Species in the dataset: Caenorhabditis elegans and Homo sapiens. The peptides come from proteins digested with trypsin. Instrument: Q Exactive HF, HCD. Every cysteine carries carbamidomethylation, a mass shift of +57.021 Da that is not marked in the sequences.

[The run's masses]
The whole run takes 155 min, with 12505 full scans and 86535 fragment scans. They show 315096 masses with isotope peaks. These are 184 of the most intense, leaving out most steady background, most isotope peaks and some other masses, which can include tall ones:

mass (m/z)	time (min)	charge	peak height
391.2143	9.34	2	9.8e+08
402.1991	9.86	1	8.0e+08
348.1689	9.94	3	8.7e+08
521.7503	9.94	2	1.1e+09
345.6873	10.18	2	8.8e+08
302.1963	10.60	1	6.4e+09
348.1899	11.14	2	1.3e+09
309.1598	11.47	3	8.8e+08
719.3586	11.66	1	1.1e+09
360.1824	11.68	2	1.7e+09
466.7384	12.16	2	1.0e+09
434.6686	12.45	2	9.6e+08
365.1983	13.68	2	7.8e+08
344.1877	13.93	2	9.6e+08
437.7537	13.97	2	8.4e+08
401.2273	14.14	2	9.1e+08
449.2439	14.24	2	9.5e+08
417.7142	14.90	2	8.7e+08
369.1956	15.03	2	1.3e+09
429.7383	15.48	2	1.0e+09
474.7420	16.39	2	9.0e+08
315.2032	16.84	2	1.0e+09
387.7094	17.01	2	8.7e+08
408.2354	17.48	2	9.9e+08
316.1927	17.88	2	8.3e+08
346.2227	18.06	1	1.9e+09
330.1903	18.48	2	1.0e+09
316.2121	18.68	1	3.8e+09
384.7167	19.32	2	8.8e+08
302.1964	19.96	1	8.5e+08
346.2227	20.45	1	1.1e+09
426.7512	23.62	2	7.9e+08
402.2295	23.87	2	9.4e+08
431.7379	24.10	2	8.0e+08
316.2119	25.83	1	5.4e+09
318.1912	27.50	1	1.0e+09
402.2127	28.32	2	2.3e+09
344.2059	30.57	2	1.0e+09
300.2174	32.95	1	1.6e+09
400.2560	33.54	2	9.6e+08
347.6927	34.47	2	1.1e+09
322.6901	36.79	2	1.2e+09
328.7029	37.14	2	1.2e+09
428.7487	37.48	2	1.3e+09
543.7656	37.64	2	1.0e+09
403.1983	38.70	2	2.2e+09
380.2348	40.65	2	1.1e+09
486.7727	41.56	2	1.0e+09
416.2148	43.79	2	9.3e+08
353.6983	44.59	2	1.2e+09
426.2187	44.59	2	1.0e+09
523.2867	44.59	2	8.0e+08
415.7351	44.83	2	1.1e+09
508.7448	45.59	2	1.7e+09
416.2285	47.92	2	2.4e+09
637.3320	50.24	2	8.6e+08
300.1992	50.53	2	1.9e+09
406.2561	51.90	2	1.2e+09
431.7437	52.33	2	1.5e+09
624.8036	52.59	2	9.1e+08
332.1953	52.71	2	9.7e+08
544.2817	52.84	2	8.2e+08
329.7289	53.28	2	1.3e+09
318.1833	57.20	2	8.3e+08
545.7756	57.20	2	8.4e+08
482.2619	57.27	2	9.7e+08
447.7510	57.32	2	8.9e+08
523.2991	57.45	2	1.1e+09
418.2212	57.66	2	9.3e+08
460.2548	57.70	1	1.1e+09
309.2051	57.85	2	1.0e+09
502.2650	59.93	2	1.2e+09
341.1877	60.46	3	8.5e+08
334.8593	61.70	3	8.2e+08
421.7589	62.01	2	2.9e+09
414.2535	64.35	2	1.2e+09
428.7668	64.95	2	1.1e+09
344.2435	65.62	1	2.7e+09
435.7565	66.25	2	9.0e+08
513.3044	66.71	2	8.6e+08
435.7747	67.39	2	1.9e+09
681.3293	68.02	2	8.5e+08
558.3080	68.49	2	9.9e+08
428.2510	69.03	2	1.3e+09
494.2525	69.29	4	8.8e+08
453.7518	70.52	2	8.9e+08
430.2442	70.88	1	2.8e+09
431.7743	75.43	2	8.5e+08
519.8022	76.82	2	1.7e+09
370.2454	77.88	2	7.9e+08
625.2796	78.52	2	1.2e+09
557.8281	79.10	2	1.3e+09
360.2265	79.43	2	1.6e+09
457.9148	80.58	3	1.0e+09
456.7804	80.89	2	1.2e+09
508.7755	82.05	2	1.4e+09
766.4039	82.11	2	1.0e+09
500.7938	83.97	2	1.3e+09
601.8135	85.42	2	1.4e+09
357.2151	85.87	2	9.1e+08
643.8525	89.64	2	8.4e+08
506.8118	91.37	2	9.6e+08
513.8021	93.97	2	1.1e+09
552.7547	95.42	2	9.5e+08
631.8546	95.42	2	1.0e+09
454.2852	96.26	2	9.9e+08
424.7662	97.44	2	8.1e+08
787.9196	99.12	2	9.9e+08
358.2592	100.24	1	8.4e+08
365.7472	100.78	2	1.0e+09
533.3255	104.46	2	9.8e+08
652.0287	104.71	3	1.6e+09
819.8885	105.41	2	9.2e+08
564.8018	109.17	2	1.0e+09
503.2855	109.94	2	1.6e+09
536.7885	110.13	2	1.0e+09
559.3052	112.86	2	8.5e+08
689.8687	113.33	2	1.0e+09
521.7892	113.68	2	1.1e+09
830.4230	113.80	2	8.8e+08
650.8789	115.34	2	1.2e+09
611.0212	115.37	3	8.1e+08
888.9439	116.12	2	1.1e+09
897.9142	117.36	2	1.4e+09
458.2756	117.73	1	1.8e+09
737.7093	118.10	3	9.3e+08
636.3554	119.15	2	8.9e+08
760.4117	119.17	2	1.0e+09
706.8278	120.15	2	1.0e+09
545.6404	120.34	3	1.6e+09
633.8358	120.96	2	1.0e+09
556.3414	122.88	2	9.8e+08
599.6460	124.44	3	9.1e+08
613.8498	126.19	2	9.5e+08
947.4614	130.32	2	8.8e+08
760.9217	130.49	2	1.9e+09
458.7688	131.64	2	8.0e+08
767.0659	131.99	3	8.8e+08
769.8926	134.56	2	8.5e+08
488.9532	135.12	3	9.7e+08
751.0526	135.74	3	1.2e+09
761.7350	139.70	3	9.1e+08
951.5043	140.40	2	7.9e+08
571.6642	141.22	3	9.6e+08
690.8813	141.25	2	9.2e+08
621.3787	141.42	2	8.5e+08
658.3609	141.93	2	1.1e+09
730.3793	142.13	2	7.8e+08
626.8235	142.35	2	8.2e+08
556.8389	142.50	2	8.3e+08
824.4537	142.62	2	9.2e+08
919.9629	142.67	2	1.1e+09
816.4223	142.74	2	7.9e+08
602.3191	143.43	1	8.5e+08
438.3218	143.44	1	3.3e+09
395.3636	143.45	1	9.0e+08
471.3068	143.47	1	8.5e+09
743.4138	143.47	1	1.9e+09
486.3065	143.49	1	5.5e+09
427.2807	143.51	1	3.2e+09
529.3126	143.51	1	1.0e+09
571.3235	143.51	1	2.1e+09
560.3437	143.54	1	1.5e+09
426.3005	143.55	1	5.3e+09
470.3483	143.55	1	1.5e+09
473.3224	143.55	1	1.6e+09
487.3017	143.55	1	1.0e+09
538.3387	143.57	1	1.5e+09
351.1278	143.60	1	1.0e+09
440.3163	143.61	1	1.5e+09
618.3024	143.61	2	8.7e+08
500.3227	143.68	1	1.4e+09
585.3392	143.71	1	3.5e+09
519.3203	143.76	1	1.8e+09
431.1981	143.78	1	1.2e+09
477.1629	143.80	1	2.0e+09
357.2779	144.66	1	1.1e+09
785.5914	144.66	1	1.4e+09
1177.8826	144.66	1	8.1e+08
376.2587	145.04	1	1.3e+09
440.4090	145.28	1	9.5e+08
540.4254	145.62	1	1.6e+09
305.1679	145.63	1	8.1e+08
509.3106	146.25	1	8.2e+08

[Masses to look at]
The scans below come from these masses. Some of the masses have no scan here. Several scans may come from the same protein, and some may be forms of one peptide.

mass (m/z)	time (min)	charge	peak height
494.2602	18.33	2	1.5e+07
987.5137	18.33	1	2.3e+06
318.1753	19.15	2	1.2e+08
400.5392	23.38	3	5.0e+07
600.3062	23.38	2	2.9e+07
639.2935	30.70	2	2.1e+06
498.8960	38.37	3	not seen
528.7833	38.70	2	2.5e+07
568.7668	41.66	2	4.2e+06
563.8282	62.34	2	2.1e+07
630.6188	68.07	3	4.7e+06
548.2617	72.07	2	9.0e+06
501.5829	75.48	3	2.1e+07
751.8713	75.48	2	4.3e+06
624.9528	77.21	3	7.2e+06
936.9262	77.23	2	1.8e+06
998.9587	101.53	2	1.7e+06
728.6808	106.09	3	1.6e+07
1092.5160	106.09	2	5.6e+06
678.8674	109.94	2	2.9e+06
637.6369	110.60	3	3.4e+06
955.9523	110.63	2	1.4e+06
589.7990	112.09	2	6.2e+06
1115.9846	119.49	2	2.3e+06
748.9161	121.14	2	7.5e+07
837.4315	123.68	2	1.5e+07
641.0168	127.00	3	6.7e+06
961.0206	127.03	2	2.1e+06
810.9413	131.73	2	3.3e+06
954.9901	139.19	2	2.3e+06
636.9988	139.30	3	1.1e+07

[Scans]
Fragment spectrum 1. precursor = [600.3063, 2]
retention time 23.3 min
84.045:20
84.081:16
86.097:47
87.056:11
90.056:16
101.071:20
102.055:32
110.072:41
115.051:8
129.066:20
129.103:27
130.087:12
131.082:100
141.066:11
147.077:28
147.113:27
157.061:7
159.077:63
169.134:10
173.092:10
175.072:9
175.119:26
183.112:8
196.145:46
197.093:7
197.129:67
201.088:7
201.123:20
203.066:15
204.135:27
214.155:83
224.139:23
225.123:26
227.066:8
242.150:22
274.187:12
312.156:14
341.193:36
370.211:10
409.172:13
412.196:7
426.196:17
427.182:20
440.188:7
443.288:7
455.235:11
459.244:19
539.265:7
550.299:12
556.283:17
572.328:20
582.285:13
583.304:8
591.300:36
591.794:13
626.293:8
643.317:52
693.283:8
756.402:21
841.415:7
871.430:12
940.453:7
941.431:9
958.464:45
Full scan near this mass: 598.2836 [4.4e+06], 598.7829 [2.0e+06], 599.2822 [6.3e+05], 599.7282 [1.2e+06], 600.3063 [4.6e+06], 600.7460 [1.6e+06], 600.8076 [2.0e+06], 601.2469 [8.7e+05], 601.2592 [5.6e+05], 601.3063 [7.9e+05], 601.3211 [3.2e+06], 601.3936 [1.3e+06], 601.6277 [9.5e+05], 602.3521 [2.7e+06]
Fragment annotation: 147.113 y1, 204.135 y2, 341.193 y3, 455.235 y4, 556.283 y5, 643.317 y6, 756.402 y7, 871.430 y8, 958.464 y9, 242.150 b2, 129.103 y1-H2O, 130.087 y1-NH3, 539.265 y5-NH3, 626.293 y6-NH3, 940.453 y9-H2O, 941.431 y9-NH3, 224.139 b2-H2O, 225.123 b2-NH3, 312.156 b3-NH3, 426.196 b4-H2O, 427.182 b4-NH3, 841.415 b8-H2O, 101.071 a1, 214.155 a2, 591.300 precursor-H2O^2, 591.794 precursor-NH3^2, 175.072 internal-SD-CO, 183.112 internal-LS-H2O, 201.123 internal-LS, 203.066 internal-SD, 440.188 internal-STNH, 84.045 imm Q-NH3, 84.081 imm K-NH3, 86.097 imm L/I, 87.056 imm N, 110.072 imm H
Hits:
#1 QLSDLSTNHGK, probability 0.99
From: Nuclear Pore complex Protein (npp-9, Q86G90)

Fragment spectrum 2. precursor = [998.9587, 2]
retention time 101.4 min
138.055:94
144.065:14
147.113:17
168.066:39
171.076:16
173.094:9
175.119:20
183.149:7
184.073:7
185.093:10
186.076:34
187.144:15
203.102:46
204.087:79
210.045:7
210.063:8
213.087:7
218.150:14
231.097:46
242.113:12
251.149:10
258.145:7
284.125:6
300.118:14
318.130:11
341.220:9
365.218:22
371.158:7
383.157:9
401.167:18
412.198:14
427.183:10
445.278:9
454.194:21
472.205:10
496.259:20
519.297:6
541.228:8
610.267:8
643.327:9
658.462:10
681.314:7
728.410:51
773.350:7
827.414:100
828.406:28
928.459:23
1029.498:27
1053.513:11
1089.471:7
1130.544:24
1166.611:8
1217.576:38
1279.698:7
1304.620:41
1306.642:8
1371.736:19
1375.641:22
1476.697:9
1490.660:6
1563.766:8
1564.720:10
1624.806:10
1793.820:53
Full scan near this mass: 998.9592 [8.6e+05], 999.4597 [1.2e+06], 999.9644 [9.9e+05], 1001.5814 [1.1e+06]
Fragment annotation: 147.113 y1, 218.150 y2, 365.218 y3, 496.259 y4, 643.327 y5, 827.414 y7, 928.459 y8, 1029.498 y9, 1130.544 y10, 1217.576 y11, 1304.620 y12, 1375.641 y13, 1476.697 y14, 231.097 b2, 318.130 b3, 213.087 b2-H2O, 300.118 b3-H2O, 401.167 b4-H2O, 472.205 b5-H2O, 203.102 a2, 138.055 ox HexNAc fragment, 144.065 ox HexNAc fragment, 168.066 ox HexNAc-2H2O, 186.076 ox HexNAc-H2O, 204.087 ox HexNAc, 1793.820 Y0, 173.094 internal-TA, 185.093 internal-PS, 610.267 internal-PSFMF
Hits:
#1 TESTASSTTTPSFMFAK with O-linked sugar of composition HexNAc1 (+203.079 Da) (unlocalised), probability 0.90
From: Nuclear Pore complex Protein (npp-9, Q86G90)

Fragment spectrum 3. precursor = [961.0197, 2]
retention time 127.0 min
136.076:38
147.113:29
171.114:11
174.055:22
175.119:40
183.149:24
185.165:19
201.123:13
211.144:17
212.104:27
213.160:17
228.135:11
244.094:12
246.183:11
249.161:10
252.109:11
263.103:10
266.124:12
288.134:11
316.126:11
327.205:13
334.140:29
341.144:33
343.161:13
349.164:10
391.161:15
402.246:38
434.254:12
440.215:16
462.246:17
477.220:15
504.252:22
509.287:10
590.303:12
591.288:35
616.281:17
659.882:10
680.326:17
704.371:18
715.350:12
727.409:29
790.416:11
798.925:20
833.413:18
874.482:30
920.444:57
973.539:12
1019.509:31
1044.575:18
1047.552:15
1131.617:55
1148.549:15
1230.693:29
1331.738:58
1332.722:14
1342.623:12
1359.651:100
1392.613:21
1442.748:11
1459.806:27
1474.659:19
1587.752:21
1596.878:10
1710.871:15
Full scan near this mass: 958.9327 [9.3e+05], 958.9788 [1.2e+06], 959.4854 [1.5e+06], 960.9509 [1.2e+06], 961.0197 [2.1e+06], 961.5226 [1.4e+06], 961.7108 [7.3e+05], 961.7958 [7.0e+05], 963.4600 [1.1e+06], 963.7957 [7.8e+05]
Fragment annotation: 175.119 y1, 402.246 y3, 727.409 y6, 874.482 y7, 973.539 y8, 1044.575 y9, 1131.617 y10, 1230.693 y11, 1331.738 y12, 1459.806 y13, 1596.878 y14, 798.925 y14^2, 1710.871 y15, 211.144 b2, 462.246 b4, 590.303 b5, 790.416 b7, 1047.552 b10, 1442.748 y13-NH3, 183.149 a2, 434.254 a4, 343.161 internal-DLN, 349.164 internal-PNH, 477.220 internal-PNHQ
Hits:
#1 LPNHQTVSAVFPLDLNR, probability 0.99
From: Nicotinic receptor-associated protein 1 (gem-4, Q22422)

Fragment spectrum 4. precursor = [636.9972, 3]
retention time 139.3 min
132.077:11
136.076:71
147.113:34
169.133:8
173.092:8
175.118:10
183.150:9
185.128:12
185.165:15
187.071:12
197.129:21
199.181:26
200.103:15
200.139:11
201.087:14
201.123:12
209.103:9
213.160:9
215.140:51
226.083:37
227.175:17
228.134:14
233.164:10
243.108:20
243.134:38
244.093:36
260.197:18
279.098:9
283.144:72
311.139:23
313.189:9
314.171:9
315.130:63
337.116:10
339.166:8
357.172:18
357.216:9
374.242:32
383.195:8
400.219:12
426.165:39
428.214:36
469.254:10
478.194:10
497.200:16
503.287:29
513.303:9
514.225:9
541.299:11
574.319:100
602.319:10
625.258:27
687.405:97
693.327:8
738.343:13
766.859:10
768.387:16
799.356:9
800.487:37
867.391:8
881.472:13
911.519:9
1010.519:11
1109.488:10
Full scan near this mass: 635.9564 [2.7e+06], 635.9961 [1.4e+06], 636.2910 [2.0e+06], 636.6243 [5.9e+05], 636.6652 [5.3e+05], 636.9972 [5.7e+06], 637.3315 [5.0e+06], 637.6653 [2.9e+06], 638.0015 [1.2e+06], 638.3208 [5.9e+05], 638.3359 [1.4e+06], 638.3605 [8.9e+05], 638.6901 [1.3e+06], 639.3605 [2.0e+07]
Fragment annotation: 147.113 y1, 260.197 y2, 374.242 y3, 503.287 y4, 574.319 y5, 687.405 y6, 800.487 y7, 311.139 b2, 426.165 b3, 497.200 b4, 625.258 b5, 738.343 b6, 867.391 b7, 1109.488 b9, 357.216 y3-NH3, 911.519 y8-NH3, 283.144 a2, 173.092 internal-AE-CO, 185.128 internal-IA, 187.071 internal-DA, 199.181 internal-LI-CO, 200.103 internal-AQ, 200.139 internal-NL-CO, 201.087 internal-AE, 215.140 internal-LE-CO, 226.083 internal-EN-H2O, 227.175 internal-LI, 228.134 internal-NL, 243.108 internal-NQ, 243.134 internal-LE, 244.093 internal-EN, 279.098 internal-YD, 313.189 internal-AQL, 314.171 internal-IAE, 315.130 internal-DAQ, 428.214 internal-DAQL, 478.194 internal-YDAQ, 136.076 imm Y
Hits:
#1 FYDAQLENQLIAENLK, probability 0.99
From: Transmembrane protein (tag-280, Q9U3J2)

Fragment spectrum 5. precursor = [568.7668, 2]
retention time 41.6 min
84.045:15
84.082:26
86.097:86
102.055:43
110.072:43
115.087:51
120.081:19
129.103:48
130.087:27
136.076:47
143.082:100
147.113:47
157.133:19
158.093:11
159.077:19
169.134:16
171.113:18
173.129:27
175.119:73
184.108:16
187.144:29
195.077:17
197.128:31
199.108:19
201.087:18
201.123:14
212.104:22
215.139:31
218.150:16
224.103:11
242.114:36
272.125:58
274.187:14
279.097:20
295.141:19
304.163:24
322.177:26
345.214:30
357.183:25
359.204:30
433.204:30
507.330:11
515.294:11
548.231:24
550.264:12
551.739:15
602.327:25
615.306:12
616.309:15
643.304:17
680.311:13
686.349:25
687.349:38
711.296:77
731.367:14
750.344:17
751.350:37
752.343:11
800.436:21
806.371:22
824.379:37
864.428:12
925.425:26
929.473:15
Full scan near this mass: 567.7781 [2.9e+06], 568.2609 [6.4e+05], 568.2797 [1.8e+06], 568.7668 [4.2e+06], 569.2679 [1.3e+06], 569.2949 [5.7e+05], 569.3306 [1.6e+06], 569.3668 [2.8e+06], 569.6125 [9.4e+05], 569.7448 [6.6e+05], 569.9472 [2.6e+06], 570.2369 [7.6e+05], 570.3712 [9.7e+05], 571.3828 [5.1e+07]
Fragment annotation: 175.119 y1, 304.163 y2, 433.204 y3, 548.231 y4, 711.296 y5, 824.379 y6, 925.425 y7, 212.104 b2, 158.093 y1-NH3, 806.371 y6-H2O, 195.077 b2-NH3, 295.141 b3-H2O, 184.108 a2, 84.045 imm E-H2O, 86.097 imm L/I, 102.055 imm E, 136.076 imm Y
Hits:
#1 NPTIYDEER, probability 0.99
From: Ubiquitin-like protease 2 (ulp-2, Q23238)

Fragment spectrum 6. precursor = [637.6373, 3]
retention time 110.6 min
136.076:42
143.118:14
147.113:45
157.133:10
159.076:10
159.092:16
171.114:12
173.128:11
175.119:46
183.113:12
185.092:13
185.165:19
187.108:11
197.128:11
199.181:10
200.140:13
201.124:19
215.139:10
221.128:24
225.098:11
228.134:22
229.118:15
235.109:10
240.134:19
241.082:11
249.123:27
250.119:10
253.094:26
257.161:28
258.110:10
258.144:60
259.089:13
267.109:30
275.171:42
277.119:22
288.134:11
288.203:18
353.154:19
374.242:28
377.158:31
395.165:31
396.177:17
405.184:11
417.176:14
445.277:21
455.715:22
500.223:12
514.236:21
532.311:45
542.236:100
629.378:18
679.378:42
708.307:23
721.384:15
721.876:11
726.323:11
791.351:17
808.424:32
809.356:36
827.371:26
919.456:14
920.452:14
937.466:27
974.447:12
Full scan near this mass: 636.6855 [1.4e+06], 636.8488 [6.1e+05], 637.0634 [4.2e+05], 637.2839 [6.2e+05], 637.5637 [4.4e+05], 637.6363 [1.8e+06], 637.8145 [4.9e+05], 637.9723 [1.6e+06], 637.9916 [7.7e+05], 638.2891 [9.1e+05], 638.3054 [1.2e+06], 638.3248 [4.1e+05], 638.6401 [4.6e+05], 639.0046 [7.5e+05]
Fragment annotation: 147.113 y1, 275.171 y2, 374.242 y3, 445.277 y4, 532.311 y5, 679.378 y6, 808.424 y7, 937.466 y8, 267.109 b2, 395.165 b3, 542.236 b4, 726.323 b6, 827.371 b7, 974.447 b8, 257.161 y2-H2O, 258.144 y2-NH3, 919.456 y8-H2O, 377.158 b3-H2O, 708.307 b6-H2O, 809.356 b7-H2O, 405.184 b7-H2O^2, 143.118 internal-AV-CO, 159.076 internal-SA, 171.114 internal-AV, 185.092 internal-PS, 200.140 internal-VQ-CO, 221.128 internal-TF-CO, 228.134 internal-VQ, 235.109 internal-FS, 249.123 internal-TF, 258.110 internal-EQ, 277.119 internal-FE, 920.452 y8-H2O iso1
Hits:
#1 HEQFPSTFEEFSAVQK, probability 0.99
From: DUF3402 domain-containing protein (farl-11, A0A1D3PCL0)

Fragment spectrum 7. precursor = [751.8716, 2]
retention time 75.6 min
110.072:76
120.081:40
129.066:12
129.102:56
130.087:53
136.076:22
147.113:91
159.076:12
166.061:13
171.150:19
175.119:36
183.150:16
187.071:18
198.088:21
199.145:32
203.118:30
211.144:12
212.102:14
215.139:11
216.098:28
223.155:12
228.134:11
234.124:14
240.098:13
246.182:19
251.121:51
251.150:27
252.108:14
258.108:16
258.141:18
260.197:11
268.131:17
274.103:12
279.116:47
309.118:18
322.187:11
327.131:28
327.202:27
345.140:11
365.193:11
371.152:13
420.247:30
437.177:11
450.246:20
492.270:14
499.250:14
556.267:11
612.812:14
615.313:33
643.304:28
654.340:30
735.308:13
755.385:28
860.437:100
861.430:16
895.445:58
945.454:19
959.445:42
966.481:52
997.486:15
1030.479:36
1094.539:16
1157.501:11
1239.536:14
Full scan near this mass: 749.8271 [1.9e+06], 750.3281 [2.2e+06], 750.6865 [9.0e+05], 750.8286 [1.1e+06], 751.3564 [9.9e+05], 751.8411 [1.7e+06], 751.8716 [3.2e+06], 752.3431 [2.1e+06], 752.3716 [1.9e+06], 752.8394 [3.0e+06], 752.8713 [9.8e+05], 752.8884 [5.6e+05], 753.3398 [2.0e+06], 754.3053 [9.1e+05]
Fragment annotation: 147.113 y1, 246.182 y2, 420.247 y4, 860.437 y8, 997.486 y9, 499.250 y9^2, 556.267 y10^2, 612.812 y11^2, 279.116 b2, 643.304 b5, 129.102 y1-H2O, 130.087 y1-NH3, 1239.536 b11-H2O, 251.121 a2, 365.193 internal-LNH, 110.072 imm H, 120.081 imm F
Hits:
#1 FMLNHPEVDSSVK, probability 0.99
From: 26S proteasome non-ATPase regulatory subunit 6 (rpn-7, Q20585)
Probably mixed in: EGASQAGM(+15.99)TGFGAFR, 2+, precursor 751.84. Ions: 175.119 y1, 187.071 b2, 258.108 b3, 322.187 y2, 345.140 b4, 450.246 y4, 654.340 y6, 755.385 y7, 959.445 y9, 1030.479 y10

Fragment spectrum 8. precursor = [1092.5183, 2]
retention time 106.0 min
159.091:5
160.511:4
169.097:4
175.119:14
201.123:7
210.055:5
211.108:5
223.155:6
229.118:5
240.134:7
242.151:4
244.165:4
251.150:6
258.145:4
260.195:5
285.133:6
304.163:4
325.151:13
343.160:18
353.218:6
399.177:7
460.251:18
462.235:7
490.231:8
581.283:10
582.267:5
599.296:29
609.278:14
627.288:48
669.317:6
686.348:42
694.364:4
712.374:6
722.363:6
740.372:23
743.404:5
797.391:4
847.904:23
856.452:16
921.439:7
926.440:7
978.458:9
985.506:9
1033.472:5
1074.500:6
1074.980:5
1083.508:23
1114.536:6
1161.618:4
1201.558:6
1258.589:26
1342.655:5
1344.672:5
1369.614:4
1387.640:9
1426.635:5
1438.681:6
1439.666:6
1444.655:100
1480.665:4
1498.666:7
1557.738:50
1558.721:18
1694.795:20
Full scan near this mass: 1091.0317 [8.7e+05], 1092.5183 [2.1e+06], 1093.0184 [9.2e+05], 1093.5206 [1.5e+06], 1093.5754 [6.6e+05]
Fragment annotation: 175.119 y1, 304.163 y2, 460.251 y4, 686.348 y6, 856.452 y8, 1114.536 y10, 1201.558 y11, 1258.589 y12, 1387.640 y13, 1444.655 y14, 1557.738 y15, 1694.795 y16, 847.904 y16^2, 921.439 y17^2, 978.458 y18^2, 229.118 b2, 343.160 b3, 490.231 b4, 627.288 b5, 740.372 b6, 797.391 b7, 926.440 b8, 1498.666 b14, 669.317 y6-NH3, 1369.614 y13-H2O, 1426.635 y14-H2O, 211.108 b2-H2O, 325.151 b3-H2O, 609.278 b5-H2O, 722.363 b6-H2O, 1480.665 b14-H2O, 201.123 a2, 462.235 a4, 599.296 a5, 712.374 a6, 1083.508 precursor-H2O^2, 223.155 internal-HI-CO, 251.150 internal-HI, 285.133 internal-FH, 399.177 internal-NFH
Hits:
#1 EVNFHIGEGSEEGLPEGVER, probability 0.99
From: peptidylprolyl isomerase (fkb-6, O45418)

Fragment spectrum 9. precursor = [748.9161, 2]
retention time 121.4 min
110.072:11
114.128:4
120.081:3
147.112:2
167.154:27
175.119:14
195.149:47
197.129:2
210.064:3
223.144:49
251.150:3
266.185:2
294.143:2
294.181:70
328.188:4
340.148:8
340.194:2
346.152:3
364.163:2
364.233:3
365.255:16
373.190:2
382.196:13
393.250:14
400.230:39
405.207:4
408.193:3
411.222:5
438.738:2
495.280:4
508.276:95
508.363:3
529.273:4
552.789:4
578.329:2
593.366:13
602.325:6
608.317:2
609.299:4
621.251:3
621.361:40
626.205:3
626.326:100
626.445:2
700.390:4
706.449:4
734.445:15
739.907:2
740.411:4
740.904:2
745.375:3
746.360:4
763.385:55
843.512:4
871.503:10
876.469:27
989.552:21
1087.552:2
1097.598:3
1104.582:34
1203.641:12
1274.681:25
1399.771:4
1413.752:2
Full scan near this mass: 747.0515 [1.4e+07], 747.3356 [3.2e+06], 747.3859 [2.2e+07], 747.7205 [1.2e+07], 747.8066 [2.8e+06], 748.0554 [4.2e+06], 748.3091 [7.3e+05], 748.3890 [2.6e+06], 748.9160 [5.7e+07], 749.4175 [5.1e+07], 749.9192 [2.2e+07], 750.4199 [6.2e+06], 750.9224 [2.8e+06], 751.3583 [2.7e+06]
Fragment annotation: no ion series assigned
Hits: no confident match

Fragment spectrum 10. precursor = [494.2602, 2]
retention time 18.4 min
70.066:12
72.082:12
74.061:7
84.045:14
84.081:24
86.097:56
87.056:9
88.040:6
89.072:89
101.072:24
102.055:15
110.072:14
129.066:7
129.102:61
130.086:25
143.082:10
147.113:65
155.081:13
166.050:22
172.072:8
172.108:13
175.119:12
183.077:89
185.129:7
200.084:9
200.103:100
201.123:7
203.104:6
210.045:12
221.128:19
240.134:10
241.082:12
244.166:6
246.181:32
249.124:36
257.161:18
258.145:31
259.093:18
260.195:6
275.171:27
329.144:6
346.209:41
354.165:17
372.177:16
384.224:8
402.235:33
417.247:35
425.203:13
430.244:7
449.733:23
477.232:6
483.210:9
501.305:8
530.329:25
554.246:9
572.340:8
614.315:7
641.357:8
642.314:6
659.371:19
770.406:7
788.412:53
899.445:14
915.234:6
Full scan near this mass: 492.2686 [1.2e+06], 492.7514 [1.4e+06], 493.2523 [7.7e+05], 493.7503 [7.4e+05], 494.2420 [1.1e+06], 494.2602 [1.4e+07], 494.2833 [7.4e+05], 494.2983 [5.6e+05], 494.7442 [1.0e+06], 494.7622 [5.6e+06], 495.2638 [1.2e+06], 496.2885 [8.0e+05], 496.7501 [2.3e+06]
Fragment annotation: 147.113 y1, 275.171 y2, 346.209 y3, 417.247 y4, 530.329 y5, 659.371 y6, 788.412 y7, 200.103 b2, 329.144 b3, 642.314 b6, 129.102 y1-H2O, 130.086 y1-NH3, 257.161 y2-H2O, 258.145 y2-NH3, 641.357 y6-H2O, 770.406 y7-H2O, 899.445 y8-NH3, 449.733 y8-H2O^2, 183.077 b2-NH3, 554.246 b5-NH3, 172.108 a2, 614.315 a6, 143.082 internal-AA, 185.129 internal-LA, 241.082 internal-EE-H2O, 259.093 internal-EE, 354.165 internal-EEL-H2O, 372.177 internal-EEL, 384.224 internal-LAAQ, 84.045 imm E-H2O, 84.081 imm K-NH3, 86.097 imm L/I, 101.072 imm Q, 102.055 imm E
Hits:
#1 AQEELAAQK, probability 0.99
From: Nuclear Pore complex Protein (npp-9, Q86G90)

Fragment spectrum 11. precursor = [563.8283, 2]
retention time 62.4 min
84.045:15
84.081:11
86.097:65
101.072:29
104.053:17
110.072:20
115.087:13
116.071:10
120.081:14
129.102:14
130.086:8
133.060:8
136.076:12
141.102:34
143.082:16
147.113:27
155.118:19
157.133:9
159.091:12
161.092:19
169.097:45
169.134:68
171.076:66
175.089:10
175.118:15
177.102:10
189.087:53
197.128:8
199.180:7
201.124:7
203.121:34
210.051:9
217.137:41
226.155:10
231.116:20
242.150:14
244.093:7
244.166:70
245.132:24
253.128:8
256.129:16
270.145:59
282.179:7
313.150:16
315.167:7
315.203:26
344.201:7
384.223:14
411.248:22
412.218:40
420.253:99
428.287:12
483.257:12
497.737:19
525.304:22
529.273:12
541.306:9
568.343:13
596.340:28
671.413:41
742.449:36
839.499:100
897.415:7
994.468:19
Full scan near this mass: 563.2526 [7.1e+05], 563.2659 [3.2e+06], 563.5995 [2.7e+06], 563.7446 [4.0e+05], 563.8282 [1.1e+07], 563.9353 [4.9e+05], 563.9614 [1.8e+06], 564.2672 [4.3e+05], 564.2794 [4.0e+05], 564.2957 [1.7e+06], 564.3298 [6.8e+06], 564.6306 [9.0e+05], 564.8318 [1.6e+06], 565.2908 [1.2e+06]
Fragment annotation: 147.113 y1, 244.166 y2, 315.203 y3, 428.287 y4, 671.413 y7, 742.449 y8, 839.499 y9, 420.253 y9^2, 189.087 b2, 129.102 y1-H2O, 130.086 y1-NH3, 226.155 y2-H2O, 411.248 y9-H2O^2, 171.076 b2-H2O, 270.145 b3-H2O, 161.092 a2, 141.102 internal-PA-CO, 169.097 internal-PA, 169.134 internal-VP-CO, 197.128 internal-VP, 201.124 internal-TV, 256.129 internal-PAS, 313.150 internal-PASG, 315.167 internal-ASGV, 412.218 internal-PASGV, 525.304 internal-PASGVI, 84.081 imm K-NH3, 86.097 imm L/I
Hits:
#1 STVPASGVIAPK, probability 0.99
From: Nuclear Pore complex Protein (npp-9, Q86G90)

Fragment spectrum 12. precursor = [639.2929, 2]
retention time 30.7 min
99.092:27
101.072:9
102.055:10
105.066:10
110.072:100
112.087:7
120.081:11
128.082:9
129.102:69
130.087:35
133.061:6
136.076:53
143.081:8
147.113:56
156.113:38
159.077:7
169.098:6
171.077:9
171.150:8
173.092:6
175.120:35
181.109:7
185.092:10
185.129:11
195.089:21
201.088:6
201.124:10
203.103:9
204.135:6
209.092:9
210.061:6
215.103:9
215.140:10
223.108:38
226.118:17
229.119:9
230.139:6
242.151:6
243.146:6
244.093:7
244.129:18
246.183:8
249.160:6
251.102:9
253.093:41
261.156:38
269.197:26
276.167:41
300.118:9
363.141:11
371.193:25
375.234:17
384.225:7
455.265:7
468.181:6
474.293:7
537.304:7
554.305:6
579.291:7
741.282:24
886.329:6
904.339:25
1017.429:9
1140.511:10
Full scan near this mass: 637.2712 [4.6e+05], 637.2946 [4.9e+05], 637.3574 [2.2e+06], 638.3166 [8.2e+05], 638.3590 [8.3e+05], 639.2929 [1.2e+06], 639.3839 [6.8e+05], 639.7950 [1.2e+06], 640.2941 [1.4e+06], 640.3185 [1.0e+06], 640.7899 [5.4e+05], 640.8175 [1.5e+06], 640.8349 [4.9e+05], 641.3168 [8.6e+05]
Fragment annotation: 147.113 y1, 261.156 y2, 537.304 y4, 1140.511 y10, 253.093 b2, 468.181 b4, 741.282 b7, 904.339 b8, 1017.429 b9, 129.102 y1-H2O, 130.087 y1-NH3, 243.146 y2-H2O, 244.129 y2-NH3, 363.141 b3-H2O, 886.329 b8-H2O, 159.077 internal-SA, 244.093 internal-DQ, 101.072 imm Q, 110.072 imm H, 136.076 imm Y
Hits:
#1 HDQSASDYLNK, probability 0.99
From: RBR-type E3 ubiquitin transferase (ari-1.3, O01963)

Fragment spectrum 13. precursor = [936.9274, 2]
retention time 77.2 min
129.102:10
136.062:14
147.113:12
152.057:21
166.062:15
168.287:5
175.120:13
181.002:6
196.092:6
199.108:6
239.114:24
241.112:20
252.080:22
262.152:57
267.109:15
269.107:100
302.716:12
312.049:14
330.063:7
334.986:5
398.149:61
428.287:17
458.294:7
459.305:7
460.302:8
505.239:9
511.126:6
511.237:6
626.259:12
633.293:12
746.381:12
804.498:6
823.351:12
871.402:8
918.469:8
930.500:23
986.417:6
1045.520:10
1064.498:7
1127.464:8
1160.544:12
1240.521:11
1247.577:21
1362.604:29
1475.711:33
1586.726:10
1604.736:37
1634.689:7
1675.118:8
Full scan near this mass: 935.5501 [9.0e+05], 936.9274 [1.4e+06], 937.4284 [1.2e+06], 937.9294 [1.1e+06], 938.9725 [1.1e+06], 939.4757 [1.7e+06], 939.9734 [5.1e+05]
Fragment annotation: 175.120 y1, 262.152 y2, 505.239 y4, 633.293 y5, 746.381 y6, 930.500 y8, 1045.520 y9, 1160.544 y10, 1247.577 y11, 1362.604 y12, 1475.711 y13, 1604.736 y14, 871.402 y15^2, 269.107 b2, 398.149 b3, 511.237 b4, 626.259 b5, 1127.464 b10, 1586.726 y14-H2O, 241.112 a2, 239.114 internal-HE-CO, 267.109 internal-HE
Hits:
#1 MHELDSDDALLQQDSR, probability 0.99
From: Nicotinic receptor-associated protein 1 (gem-4, Q22422)

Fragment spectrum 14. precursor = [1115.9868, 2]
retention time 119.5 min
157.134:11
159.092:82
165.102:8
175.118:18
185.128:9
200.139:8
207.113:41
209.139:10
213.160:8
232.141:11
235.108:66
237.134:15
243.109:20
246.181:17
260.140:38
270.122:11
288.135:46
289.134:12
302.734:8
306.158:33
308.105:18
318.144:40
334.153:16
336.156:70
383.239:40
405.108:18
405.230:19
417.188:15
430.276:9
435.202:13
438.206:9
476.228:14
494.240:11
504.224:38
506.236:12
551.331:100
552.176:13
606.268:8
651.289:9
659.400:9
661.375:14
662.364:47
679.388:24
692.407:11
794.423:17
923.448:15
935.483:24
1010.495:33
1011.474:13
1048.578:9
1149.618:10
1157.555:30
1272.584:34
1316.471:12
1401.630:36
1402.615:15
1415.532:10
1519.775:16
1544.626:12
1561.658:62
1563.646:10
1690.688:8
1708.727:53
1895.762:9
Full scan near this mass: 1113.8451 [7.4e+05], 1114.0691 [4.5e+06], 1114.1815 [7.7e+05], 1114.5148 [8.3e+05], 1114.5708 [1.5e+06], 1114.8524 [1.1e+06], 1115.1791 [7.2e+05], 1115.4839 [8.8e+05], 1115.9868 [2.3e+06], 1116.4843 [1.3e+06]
Fragment annotation: 246.181 y2, 383.239 y3, 551.331 y5, 679.388 y6, 794.423 y7, 1010.495 y9, 1157.555 y10, 1272.584 y11, 1401.630 y12, 1561.658 y13, 1708.727 y14, 235.108 b2, 336.156 b3, 662.364 y6-NH3, 1544.626 y13-NH3, 318.144 b3-H2O, 504.224 b4-H2O, 651.289 b5-H2O, 207.113 a2, 209.139 internal-HV-CO, 237.134 internal-HV, 260.140 internal-TW-CO, 270.122 internal-TW-H2O, 288.135 internal-TW, 306.158 internal-PAH, 308.105 internal-FC, 334.153 internal-WF, 405.108 internal-CED, 435.202 internal-TWF, 552.176 internal-FCED, 159.092 imm W
Hits:
#1 AYTWFCEDFSEDQPAHVK with an M+1 precursor, probability 0.99
From: Nuclear Pore complex Protein (npp-9, Q86G90)

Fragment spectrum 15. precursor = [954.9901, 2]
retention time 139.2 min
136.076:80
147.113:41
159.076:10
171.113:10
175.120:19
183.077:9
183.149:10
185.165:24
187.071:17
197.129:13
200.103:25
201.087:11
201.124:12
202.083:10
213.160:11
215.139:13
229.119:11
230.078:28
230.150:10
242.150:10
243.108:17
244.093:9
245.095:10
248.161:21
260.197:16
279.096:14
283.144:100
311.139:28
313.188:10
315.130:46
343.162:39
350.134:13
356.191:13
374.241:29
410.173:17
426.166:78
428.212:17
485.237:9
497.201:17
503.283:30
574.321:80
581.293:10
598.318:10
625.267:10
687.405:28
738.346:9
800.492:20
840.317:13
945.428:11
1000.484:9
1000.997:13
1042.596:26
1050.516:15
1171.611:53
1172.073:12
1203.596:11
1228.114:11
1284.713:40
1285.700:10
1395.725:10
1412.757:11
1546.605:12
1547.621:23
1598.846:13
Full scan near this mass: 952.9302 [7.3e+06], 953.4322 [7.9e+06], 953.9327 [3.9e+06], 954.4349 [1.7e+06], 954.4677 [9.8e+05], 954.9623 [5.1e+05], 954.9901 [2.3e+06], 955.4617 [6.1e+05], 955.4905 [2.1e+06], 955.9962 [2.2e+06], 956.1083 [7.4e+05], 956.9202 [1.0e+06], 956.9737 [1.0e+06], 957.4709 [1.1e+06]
The same neutral mass as scan 4, at another charge and at about the same time. Shared peaks include that scan's b6, y1, y2, y3, y4, y5, y6 and y7.
Fragment annotation: 147.113 y1, 260.197 y2, 374.241 y3, 503.283 y4, 574.321 y5, 687.405 y6, 800.492 y7, 1042.596 y9, 1284.713 y11, 1412.757 y12, 1598.846 y14, 311.139 b2, 426.166 b3, 497.201 b4, 625.267 b5, 738.346 b6, 283.144 a2, 159.076 internal-DA-CO, 183.077 internal-AE-H2O, 187.071 internal-DA, 200.103 internal-AQ, 201.087 internal-AE, 242.150 internal-QL, 243.108 internal-NQ, 244.093 internal-EN, 279.096 internal-YD, 313.188 internal-AQL, 315.130 internal-DAQ, 350.134 internal-YDA, 356.191 internal-NQL, 428.212 internal-DAQL, 485.237 internal-QLEN, 136.076 imm Y
Hits:
#1 FYDAQLENQLIAENLK, probability 0.99
From: Transmembrane protein (tag-280, Q9U3J2)

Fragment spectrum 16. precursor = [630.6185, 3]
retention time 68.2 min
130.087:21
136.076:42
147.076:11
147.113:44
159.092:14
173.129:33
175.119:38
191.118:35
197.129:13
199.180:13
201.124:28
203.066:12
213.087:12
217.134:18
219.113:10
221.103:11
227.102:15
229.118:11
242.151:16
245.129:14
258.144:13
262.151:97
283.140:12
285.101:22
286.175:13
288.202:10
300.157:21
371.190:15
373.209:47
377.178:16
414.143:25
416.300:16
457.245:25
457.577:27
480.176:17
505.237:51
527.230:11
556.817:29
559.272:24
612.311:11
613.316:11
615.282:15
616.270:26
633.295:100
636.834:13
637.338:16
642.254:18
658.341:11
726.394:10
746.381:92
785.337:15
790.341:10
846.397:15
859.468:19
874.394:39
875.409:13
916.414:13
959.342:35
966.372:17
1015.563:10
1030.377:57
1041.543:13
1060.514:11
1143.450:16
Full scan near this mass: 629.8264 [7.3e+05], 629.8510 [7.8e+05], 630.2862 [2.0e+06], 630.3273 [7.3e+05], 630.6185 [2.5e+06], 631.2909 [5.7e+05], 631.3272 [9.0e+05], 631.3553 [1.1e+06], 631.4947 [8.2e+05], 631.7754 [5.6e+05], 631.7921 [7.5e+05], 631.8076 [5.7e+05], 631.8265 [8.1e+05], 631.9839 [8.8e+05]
Fragment annotation: 175.119 y1, 262.151 y2, 377.178 y3, 505.237 y4, 633.295 y5, 746.381 y6, 859.468 y7, 285.101 b2, 414.143 b3, 527.230 b4, 642.254 b5, 959.342 b8, 480.176 b8^2, 1030.377 b9, 1143.450 b10, 245.129 y2-NH3, 615.282 y5-H2O, 616.270 y5-NH3, 457.245 y8-NH3^2, 221.103 b2-CH4SO, 201.124 internal-LD-CO, 203.066 internal-DS, 229.118 internal-LD, 242.151 internal-LQ, 300.157 internal-DAL
Hits:
#1 M(+15.99)HELDSDDALLQQDSR with an M+1 precursor, probability 0.90
#2 MH(+15.99)ELDSDDALLQQDSR with an M+1 precursor, probability 0.05
From: Nicotinic receptor-associated protein 1 (gem-4, Q22422)

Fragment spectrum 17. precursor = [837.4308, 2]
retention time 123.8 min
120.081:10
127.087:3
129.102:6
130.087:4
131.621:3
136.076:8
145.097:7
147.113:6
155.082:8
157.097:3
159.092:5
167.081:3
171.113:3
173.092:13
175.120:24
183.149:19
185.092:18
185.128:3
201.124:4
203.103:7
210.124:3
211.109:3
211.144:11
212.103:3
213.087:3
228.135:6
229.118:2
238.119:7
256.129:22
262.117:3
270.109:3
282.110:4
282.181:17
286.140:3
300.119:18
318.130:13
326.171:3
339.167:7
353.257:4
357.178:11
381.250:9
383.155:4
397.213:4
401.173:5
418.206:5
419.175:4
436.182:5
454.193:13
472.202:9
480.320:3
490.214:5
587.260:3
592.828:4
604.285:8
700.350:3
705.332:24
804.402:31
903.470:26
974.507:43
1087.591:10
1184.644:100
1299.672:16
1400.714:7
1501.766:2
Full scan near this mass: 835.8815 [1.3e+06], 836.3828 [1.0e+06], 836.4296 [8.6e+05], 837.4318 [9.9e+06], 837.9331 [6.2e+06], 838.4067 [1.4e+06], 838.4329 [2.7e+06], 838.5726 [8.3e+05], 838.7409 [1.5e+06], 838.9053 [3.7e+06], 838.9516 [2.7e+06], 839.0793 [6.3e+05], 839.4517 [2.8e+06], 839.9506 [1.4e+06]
Fragment annotation: 175.120 y1, 418.206 y3, 604.285 y4, 705.332 y5, 804.402 y6, 903.470 y7, 974.507 y8, 1087.591 y9, 1184.644 y10, 592.828 y10^2, 1299.672 y11, 1400.714 y12, 1501.766 y13, 173.092 b2, 490.214 b5, 700.350 b7, 155.082 b2-H2O, 256.129 b3-H2O, 357.178 b4-H2O, 472.202 b5-H2O, 145.097 a2, 171.113 internal-AV, 183.149 internal-PI-CO, 185.092 internal-DP-CO, 185.128 internal-IA, 201.124 internal-VT, 203.103 internal-TT, 211.144 internal-PI, 213.087 internal-DP, 282.181 internal-PIA, 300.119 internal-TTD-H2O, 318.130 internal-TTD, 326.171 internal-DPI, 381.250 internal-PIAV, 419.175 internal-TTTD, 480.320 internal-PIAVV, 159.092 imm W
Hits:
#1 ATTTDPIAVVTWQDR, probability 0.99
From: Nicotinic receptor-associated protein 1 (gem-4, Q22422)

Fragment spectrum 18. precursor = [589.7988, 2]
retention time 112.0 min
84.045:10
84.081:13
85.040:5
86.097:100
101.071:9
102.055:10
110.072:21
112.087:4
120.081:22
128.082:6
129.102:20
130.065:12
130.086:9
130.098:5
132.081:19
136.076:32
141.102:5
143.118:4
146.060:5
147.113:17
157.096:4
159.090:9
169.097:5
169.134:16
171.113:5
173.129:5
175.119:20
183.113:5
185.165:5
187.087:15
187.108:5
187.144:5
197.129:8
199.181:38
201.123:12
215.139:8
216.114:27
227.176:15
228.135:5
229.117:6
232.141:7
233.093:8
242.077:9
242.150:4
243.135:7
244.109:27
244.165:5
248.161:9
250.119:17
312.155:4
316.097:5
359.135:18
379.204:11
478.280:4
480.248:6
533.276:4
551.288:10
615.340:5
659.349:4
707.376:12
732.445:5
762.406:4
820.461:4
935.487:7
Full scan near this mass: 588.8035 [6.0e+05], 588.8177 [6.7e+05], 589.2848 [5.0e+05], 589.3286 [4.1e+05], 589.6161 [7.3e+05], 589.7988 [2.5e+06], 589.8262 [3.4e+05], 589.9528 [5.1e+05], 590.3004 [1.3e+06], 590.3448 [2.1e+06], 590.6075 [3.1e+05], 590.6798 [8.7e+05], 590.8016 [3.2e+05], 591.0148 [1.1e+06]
Fragment annotation: 147.113 y1, 248.161 y2, 379.204 y3, 480.248 y4, 551.288 y5, 707.376 y7, 820.461 y8, 935.487 y9, 244.109 b2, 359.135 b3, 129.102 y1-H2O, 130.086 y1-NH3, 533.276 y5-H2O, 216.114 a2, 228.135 internal-GVA, 84.081 imm K-NH3, 86.097 imm L/I, 159.090 imm W
Hits:
#1 GWDLGVATMTK, probability 0.99
From: peptidylprolyl isomerase (fkb-6, O45418)

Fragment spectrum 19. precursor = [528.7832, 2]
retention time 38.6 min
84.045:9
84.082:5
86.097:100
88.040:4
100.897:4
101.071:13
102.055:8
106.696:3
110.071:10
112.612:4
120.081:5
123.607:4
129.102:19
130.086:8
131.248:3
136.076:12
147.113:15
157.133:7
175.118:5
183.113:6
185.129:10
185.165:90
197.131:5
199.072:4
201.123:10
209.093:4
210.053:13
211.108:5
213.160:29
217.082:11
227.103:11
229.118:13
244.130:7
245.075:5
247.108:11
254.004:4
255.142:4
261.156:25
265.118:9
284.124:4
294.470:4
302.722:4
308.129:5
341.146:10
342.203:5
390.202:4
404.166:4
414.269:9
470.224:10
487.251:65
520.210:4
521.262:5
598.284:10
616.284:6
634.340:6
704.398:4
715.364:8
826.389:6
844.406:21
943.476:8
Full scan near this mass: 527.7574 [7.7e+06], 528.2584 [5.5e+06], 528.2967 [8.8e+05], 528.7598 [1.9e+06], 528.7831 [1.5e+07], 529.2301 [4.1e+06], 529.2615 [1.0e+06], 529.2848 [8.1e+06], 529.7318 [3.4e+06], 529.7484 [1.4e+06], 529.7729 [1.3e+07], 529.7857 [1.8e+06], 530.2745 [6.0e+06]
Fragment annotation: 147.113 y1, 261.156 y2, 390.202 y3, 487.251 y4, 244.130 y4^2, 715.364 y6, 844.406 y7, 943.476 y8, 213.160 b2, 342.203 b3, 129.102 y1-H2O, 130.086 y1-NH3, 470.224 y4-NH3, 598.284 y5-H2O, 826.389 y7-H2O, 185.165 a2, 201.123 internal-VE-CO, 209.093 internal-EP-H2O, 211.108 internal-VE-H2O, 227.103 internal-EP, 229.118 internal-VE, 341.146 internal-PEN, 84.045 imm E-H2O, 84.082 imm K-NH3, 86.097 imm L/I, 102.055 imm E
Hits:
#1 IVEVEPENK, probability 0.99
From: peptidylprolyl isomerase (fkb-6, O45418)

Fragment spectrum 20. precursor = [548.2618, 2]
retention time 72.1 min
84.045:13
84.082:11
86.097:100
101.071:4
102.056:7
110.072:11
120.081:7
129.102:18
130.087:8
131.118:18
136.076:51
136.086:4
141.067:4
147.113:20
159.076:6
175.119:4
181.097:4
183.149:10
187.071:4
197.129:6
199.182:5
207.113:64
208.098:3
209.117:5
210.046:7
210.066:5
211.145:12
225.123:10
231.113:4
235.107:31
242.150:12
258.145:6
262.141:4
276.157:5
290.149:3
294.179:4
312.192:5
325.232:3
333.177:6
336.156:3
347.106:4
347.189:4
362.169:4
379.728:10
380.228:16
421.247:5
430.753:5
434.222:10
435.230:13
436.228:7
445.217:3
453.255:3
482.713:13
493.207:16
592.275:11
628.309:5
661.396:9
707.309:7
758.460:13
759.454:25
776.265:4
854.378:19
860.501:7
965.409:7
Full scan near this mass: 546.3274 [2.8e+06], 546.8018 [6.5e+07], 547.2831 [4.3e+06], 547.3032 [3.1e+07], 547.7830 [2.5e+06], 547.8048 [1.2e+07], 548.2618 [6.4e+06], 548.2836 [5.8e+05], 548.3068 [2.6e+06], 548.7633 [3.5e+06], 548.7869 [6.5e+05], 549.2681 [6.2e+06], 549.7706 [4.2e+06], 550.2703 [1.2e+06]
Fragment annotation: 147.113 y1, 276.157 y2, 333.177 y3, 493.207 y4, 592.275 y5, 707.309 y6, 854.378 y7, 242.150 b2, 129.102 y1-H2O, 130.087 y1-NH3, 258.145 y2-H2O, 965.409 y8-NH3, 482.713 y8-H2O^2, 225.123 b2-NH3, 362.169 internal-FDV, 84.045 imm E-H2O, 84.082 imm K-NH3, 86.097 imm L/I, 101.071 imm Q, 102.056 imm E, 120.081 imm F
Hits:
#1 IQFDVCGEK, probability 0.99
From: Nicotinic receptor-associated protein 1 (gem-4, Q22422)

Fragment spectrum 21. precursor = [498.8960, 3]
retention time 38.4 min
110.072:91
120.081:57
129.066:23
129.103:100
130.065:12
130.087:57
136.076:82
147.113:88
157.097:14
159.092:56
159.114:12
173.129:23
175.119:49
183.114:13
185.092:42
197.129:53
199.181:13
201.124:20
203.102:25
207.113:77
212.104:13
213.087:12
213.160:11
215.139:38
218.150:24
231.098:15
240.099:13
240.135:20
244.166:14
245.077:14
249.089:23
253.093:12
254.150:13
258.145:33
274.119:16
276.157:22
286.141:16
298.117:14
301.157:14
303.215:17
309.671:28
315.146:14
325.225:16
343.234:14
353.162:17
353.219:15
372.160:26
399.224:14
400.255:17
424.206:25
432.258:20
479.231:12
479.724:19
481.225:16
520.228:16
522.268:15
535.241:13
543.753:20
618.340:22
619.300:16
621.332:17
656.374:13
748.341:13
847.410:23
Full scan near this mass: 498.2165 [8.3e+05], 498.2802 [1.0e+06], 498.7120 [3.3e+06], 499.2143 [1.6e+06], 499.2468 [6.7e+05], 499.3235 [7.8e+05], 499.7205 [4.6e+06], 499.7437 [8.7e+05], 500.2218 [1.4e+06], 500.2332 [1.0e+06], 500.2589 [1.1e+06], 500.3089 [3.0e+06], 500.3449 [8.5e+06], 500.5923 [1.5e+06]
Fragment annotation: 147.113 y1, 303.215 y2, 432.258 y3, 618.340 y4, 309.671 y4^2, 847.410 y7, 424.206 y7^2, 129.103 y1-H2O, 130.087 y1-NH3, 301.157 y4-NH3^2, 479.231 y8-H2O^2, 479.724 y8-NH3^2, 543.753 y9-H2O^2, 372.160 b3-H2O, 215.139 a2, 159.092 imm W
Hits:
#1 ELM(+15.99)EQGGDWERK with an M+1 precursor, probability 0.70
From: 26S proteasome non-ATPase regulatory subunit 6 (rpn-7, Q20585), if the peptide is right

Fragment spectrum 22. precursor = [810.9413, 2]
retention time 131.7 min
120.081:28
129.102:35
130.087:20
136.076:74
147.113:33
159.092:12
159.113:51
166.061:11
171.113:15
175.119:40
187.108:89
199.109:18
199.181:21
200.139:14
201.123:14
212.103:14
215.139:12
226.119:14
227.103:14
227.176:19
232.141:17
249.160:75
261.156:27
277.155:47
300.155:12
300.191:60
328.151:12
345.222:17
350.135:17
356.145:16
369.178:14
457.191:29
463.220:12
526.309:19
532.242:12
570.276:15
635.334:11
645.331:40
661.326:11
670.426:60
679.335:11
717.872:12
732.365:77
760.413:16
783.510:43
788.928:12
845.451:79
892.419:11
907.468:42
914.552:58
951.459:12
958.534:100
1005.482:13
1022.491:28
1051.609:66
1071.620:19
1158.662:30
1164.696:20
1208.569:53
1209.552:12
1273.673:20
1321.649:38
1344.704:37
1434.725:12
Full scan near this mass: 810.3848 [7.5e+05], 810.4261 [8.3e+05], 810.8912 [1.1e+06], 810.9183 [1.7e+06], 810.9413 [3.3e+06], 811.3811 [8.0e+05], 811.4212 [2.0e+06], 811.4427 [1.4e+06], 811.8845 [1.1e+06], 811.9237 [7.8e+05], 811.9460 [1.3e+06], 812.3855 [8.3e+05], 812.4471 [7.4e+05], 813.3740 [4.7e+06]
Fragment annotation: 175.119 y1, 670.426 y6, 783.510 y7, 914.552 y8, 1051.609 y9, 526.309 y9^2, 1164.696 y10, 760.413 y13^2, 199.109 b2, 328.151 b3, 457.191 b4, 570.276 b5, 951.459 b8, 171.113 a2, 300.155 a3, 356.145 internal-PEE
Hits:
#1 TPEELHMLPAITLR, probability 0.99
From: Transmembrane protein (tag-280, Q9U3J2)

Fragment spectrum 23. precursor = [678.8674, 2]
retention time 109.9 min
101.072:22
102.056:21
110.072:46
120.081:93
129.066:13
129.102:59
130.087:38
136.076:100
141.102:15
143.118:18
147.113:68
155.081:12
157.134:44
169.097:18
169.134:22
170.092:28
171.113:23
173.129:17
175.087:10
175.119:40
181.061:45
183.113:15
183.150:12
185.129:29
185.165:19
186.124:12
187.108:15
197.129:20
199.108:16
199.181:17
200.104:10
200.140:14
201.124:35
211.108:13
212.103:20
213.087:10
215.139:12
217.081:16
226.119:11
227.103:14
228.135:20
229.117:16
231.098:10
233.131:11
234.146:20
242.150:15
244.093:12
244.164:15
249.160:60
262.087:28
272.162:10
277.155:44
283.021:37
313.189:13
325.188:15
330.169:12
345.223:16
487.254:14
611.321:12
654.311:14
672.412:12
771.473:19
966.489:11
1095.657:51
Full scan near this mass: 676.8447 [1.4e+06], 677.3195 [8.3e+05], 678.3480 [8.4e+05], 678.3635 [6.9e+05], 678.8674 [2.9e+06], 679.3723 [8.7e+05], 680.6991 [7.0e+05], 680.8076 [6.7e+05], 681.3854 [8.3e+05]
Fragment annotation: 147.113 y1, 654.311 y5, 966.489 y8, 277.155 b2, 129.102 y1-H2O, 130.087 y1-NH3, 249.160 a2, 313.189 internal-LAQ, 101.072 imm Q, 102.056 imm E, 136.076 imm Y
Hits:
#1 IYLAQLYENTK with an M+1 precursor, probability 0.55
From: Ubiquitin-like protease 2 (ulp-2, Q23238), if the peptide is right

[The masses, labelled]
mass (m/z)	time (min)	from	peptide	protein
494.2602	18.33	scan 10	AQEELAAQK	npp-9
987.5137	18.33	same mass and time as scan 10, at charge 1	AQEELAAQK	npp-9
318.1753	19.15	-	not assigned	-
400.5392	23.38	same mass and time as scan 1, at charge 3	QLSDLSTNHGK	npp-9
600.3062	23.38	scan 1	QLSDLSTNHGK	npp-9
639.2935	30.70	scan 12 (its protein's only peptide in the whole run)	HDQSASDYLNK	ari-1.3 (rests on one peptide)
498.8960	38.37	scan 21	ELM(+15.99)EQGGDWERK with an M+1 precursor (uncertain)	rpn-7, if the peptide is right
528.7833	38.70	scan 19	IVEVEPENK	fkb-6
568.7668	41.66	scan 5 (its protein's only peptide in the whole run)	NPTIYDEER	ulp-2 (rests on one peptide)
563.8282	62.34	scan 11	STVPASGVIAPK	npp-9
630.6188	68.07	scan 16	M(+15.99)HELDSDDALLQQDSR with an M+1 precursor (site uncertain)	gem-4
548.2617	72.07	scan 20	IQFDVCGEK	gem-4
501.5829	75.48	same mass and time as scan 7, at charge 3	FMLNHPEVDSSVK	rpn-7
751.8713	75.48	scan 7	FMLNHPEVDSSVK	rpn-7
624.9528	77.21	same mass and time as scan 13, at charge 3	MHELDSDDALLQQDSR	gem-4
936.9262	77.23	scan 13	MHELDSDDALLQQDSR	gem-4
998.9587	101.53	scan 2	TESTASSTTTPSFMFAK, carrying O-linked sugar of composition HexNAc1 (+203.079 Da) at an undetermined site	npp-9
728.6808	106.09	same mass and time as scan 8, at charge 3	EVNFHIGEGSEEGLPEGVER	fkb-6
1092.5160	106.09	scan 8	EVNFHIGEGSEEGLPEGVER	fkb-6
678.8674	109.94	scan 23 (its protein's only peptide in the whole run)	IYLAQLYENTK with an M+1 precursor (uncertain)	ulp-2, if the peptide is right (rests on one peptide)
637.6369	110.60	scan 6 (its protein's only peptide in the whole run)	HEQFPSTFEEFSAVQK	farl-11 (rests on one peptide)
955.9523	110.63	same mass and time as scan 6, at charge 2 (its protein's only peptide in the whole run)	HEQFPSTFEEFSAVQK	farl-11 (rests on one peptide)
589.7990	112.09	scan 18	GWDLGVATMTK	fkb-6
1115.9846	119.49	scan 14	AYTWFCEDFSEDQPAHVK with an M+1 precursor	npp-9
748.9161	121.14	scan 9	not assigned	-
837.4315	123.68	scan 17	ATTTDPIAVVTWQDR	gem-4
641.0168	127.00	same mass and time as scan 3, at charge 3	LPNHQTVSAVFPLDLNR	gem-4
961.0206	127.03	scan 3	LPNHQTVSAVFPLDLNR	gem-4
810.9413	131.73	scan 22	TPEELHMLPAITLR	tag-280
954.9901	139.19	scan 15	FYDAQLENQLIAENLK	tag-280
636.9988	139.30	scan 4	FYDAQLENQLIAENLK	tag-280

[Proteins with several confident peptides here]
- Scans 1, 2, 10, 11 and 14: 5 peptides of Nuclear Pore complex Protein (npp-9, Q86G90). These scans cover residues 61-71, 168-179, 370-387, 614-630 and 703-711 of its 884 residues.
- Scans 3, 13, 16, 17 and 20: 4 peptides of Nicotinic receptor-associated protein 1 (gem-4, Q22422). These scans cover residues 51-65, 177-185, 390-406 and 501-516 of its 625 residues.
- Scans 4, 15 and 22: 2 peptides of Transmembrane protein (tag-280, Q9U3J2). These scans cover residues 20-35 and 113-126 of its 137 residues.
- Scans 8, 18 and 19: 3 peptides of peptidylprolyl isomerase (fkb-6, O45418). These scans cover residues 72-82, 170-189 and 363-371 of its 431 residues.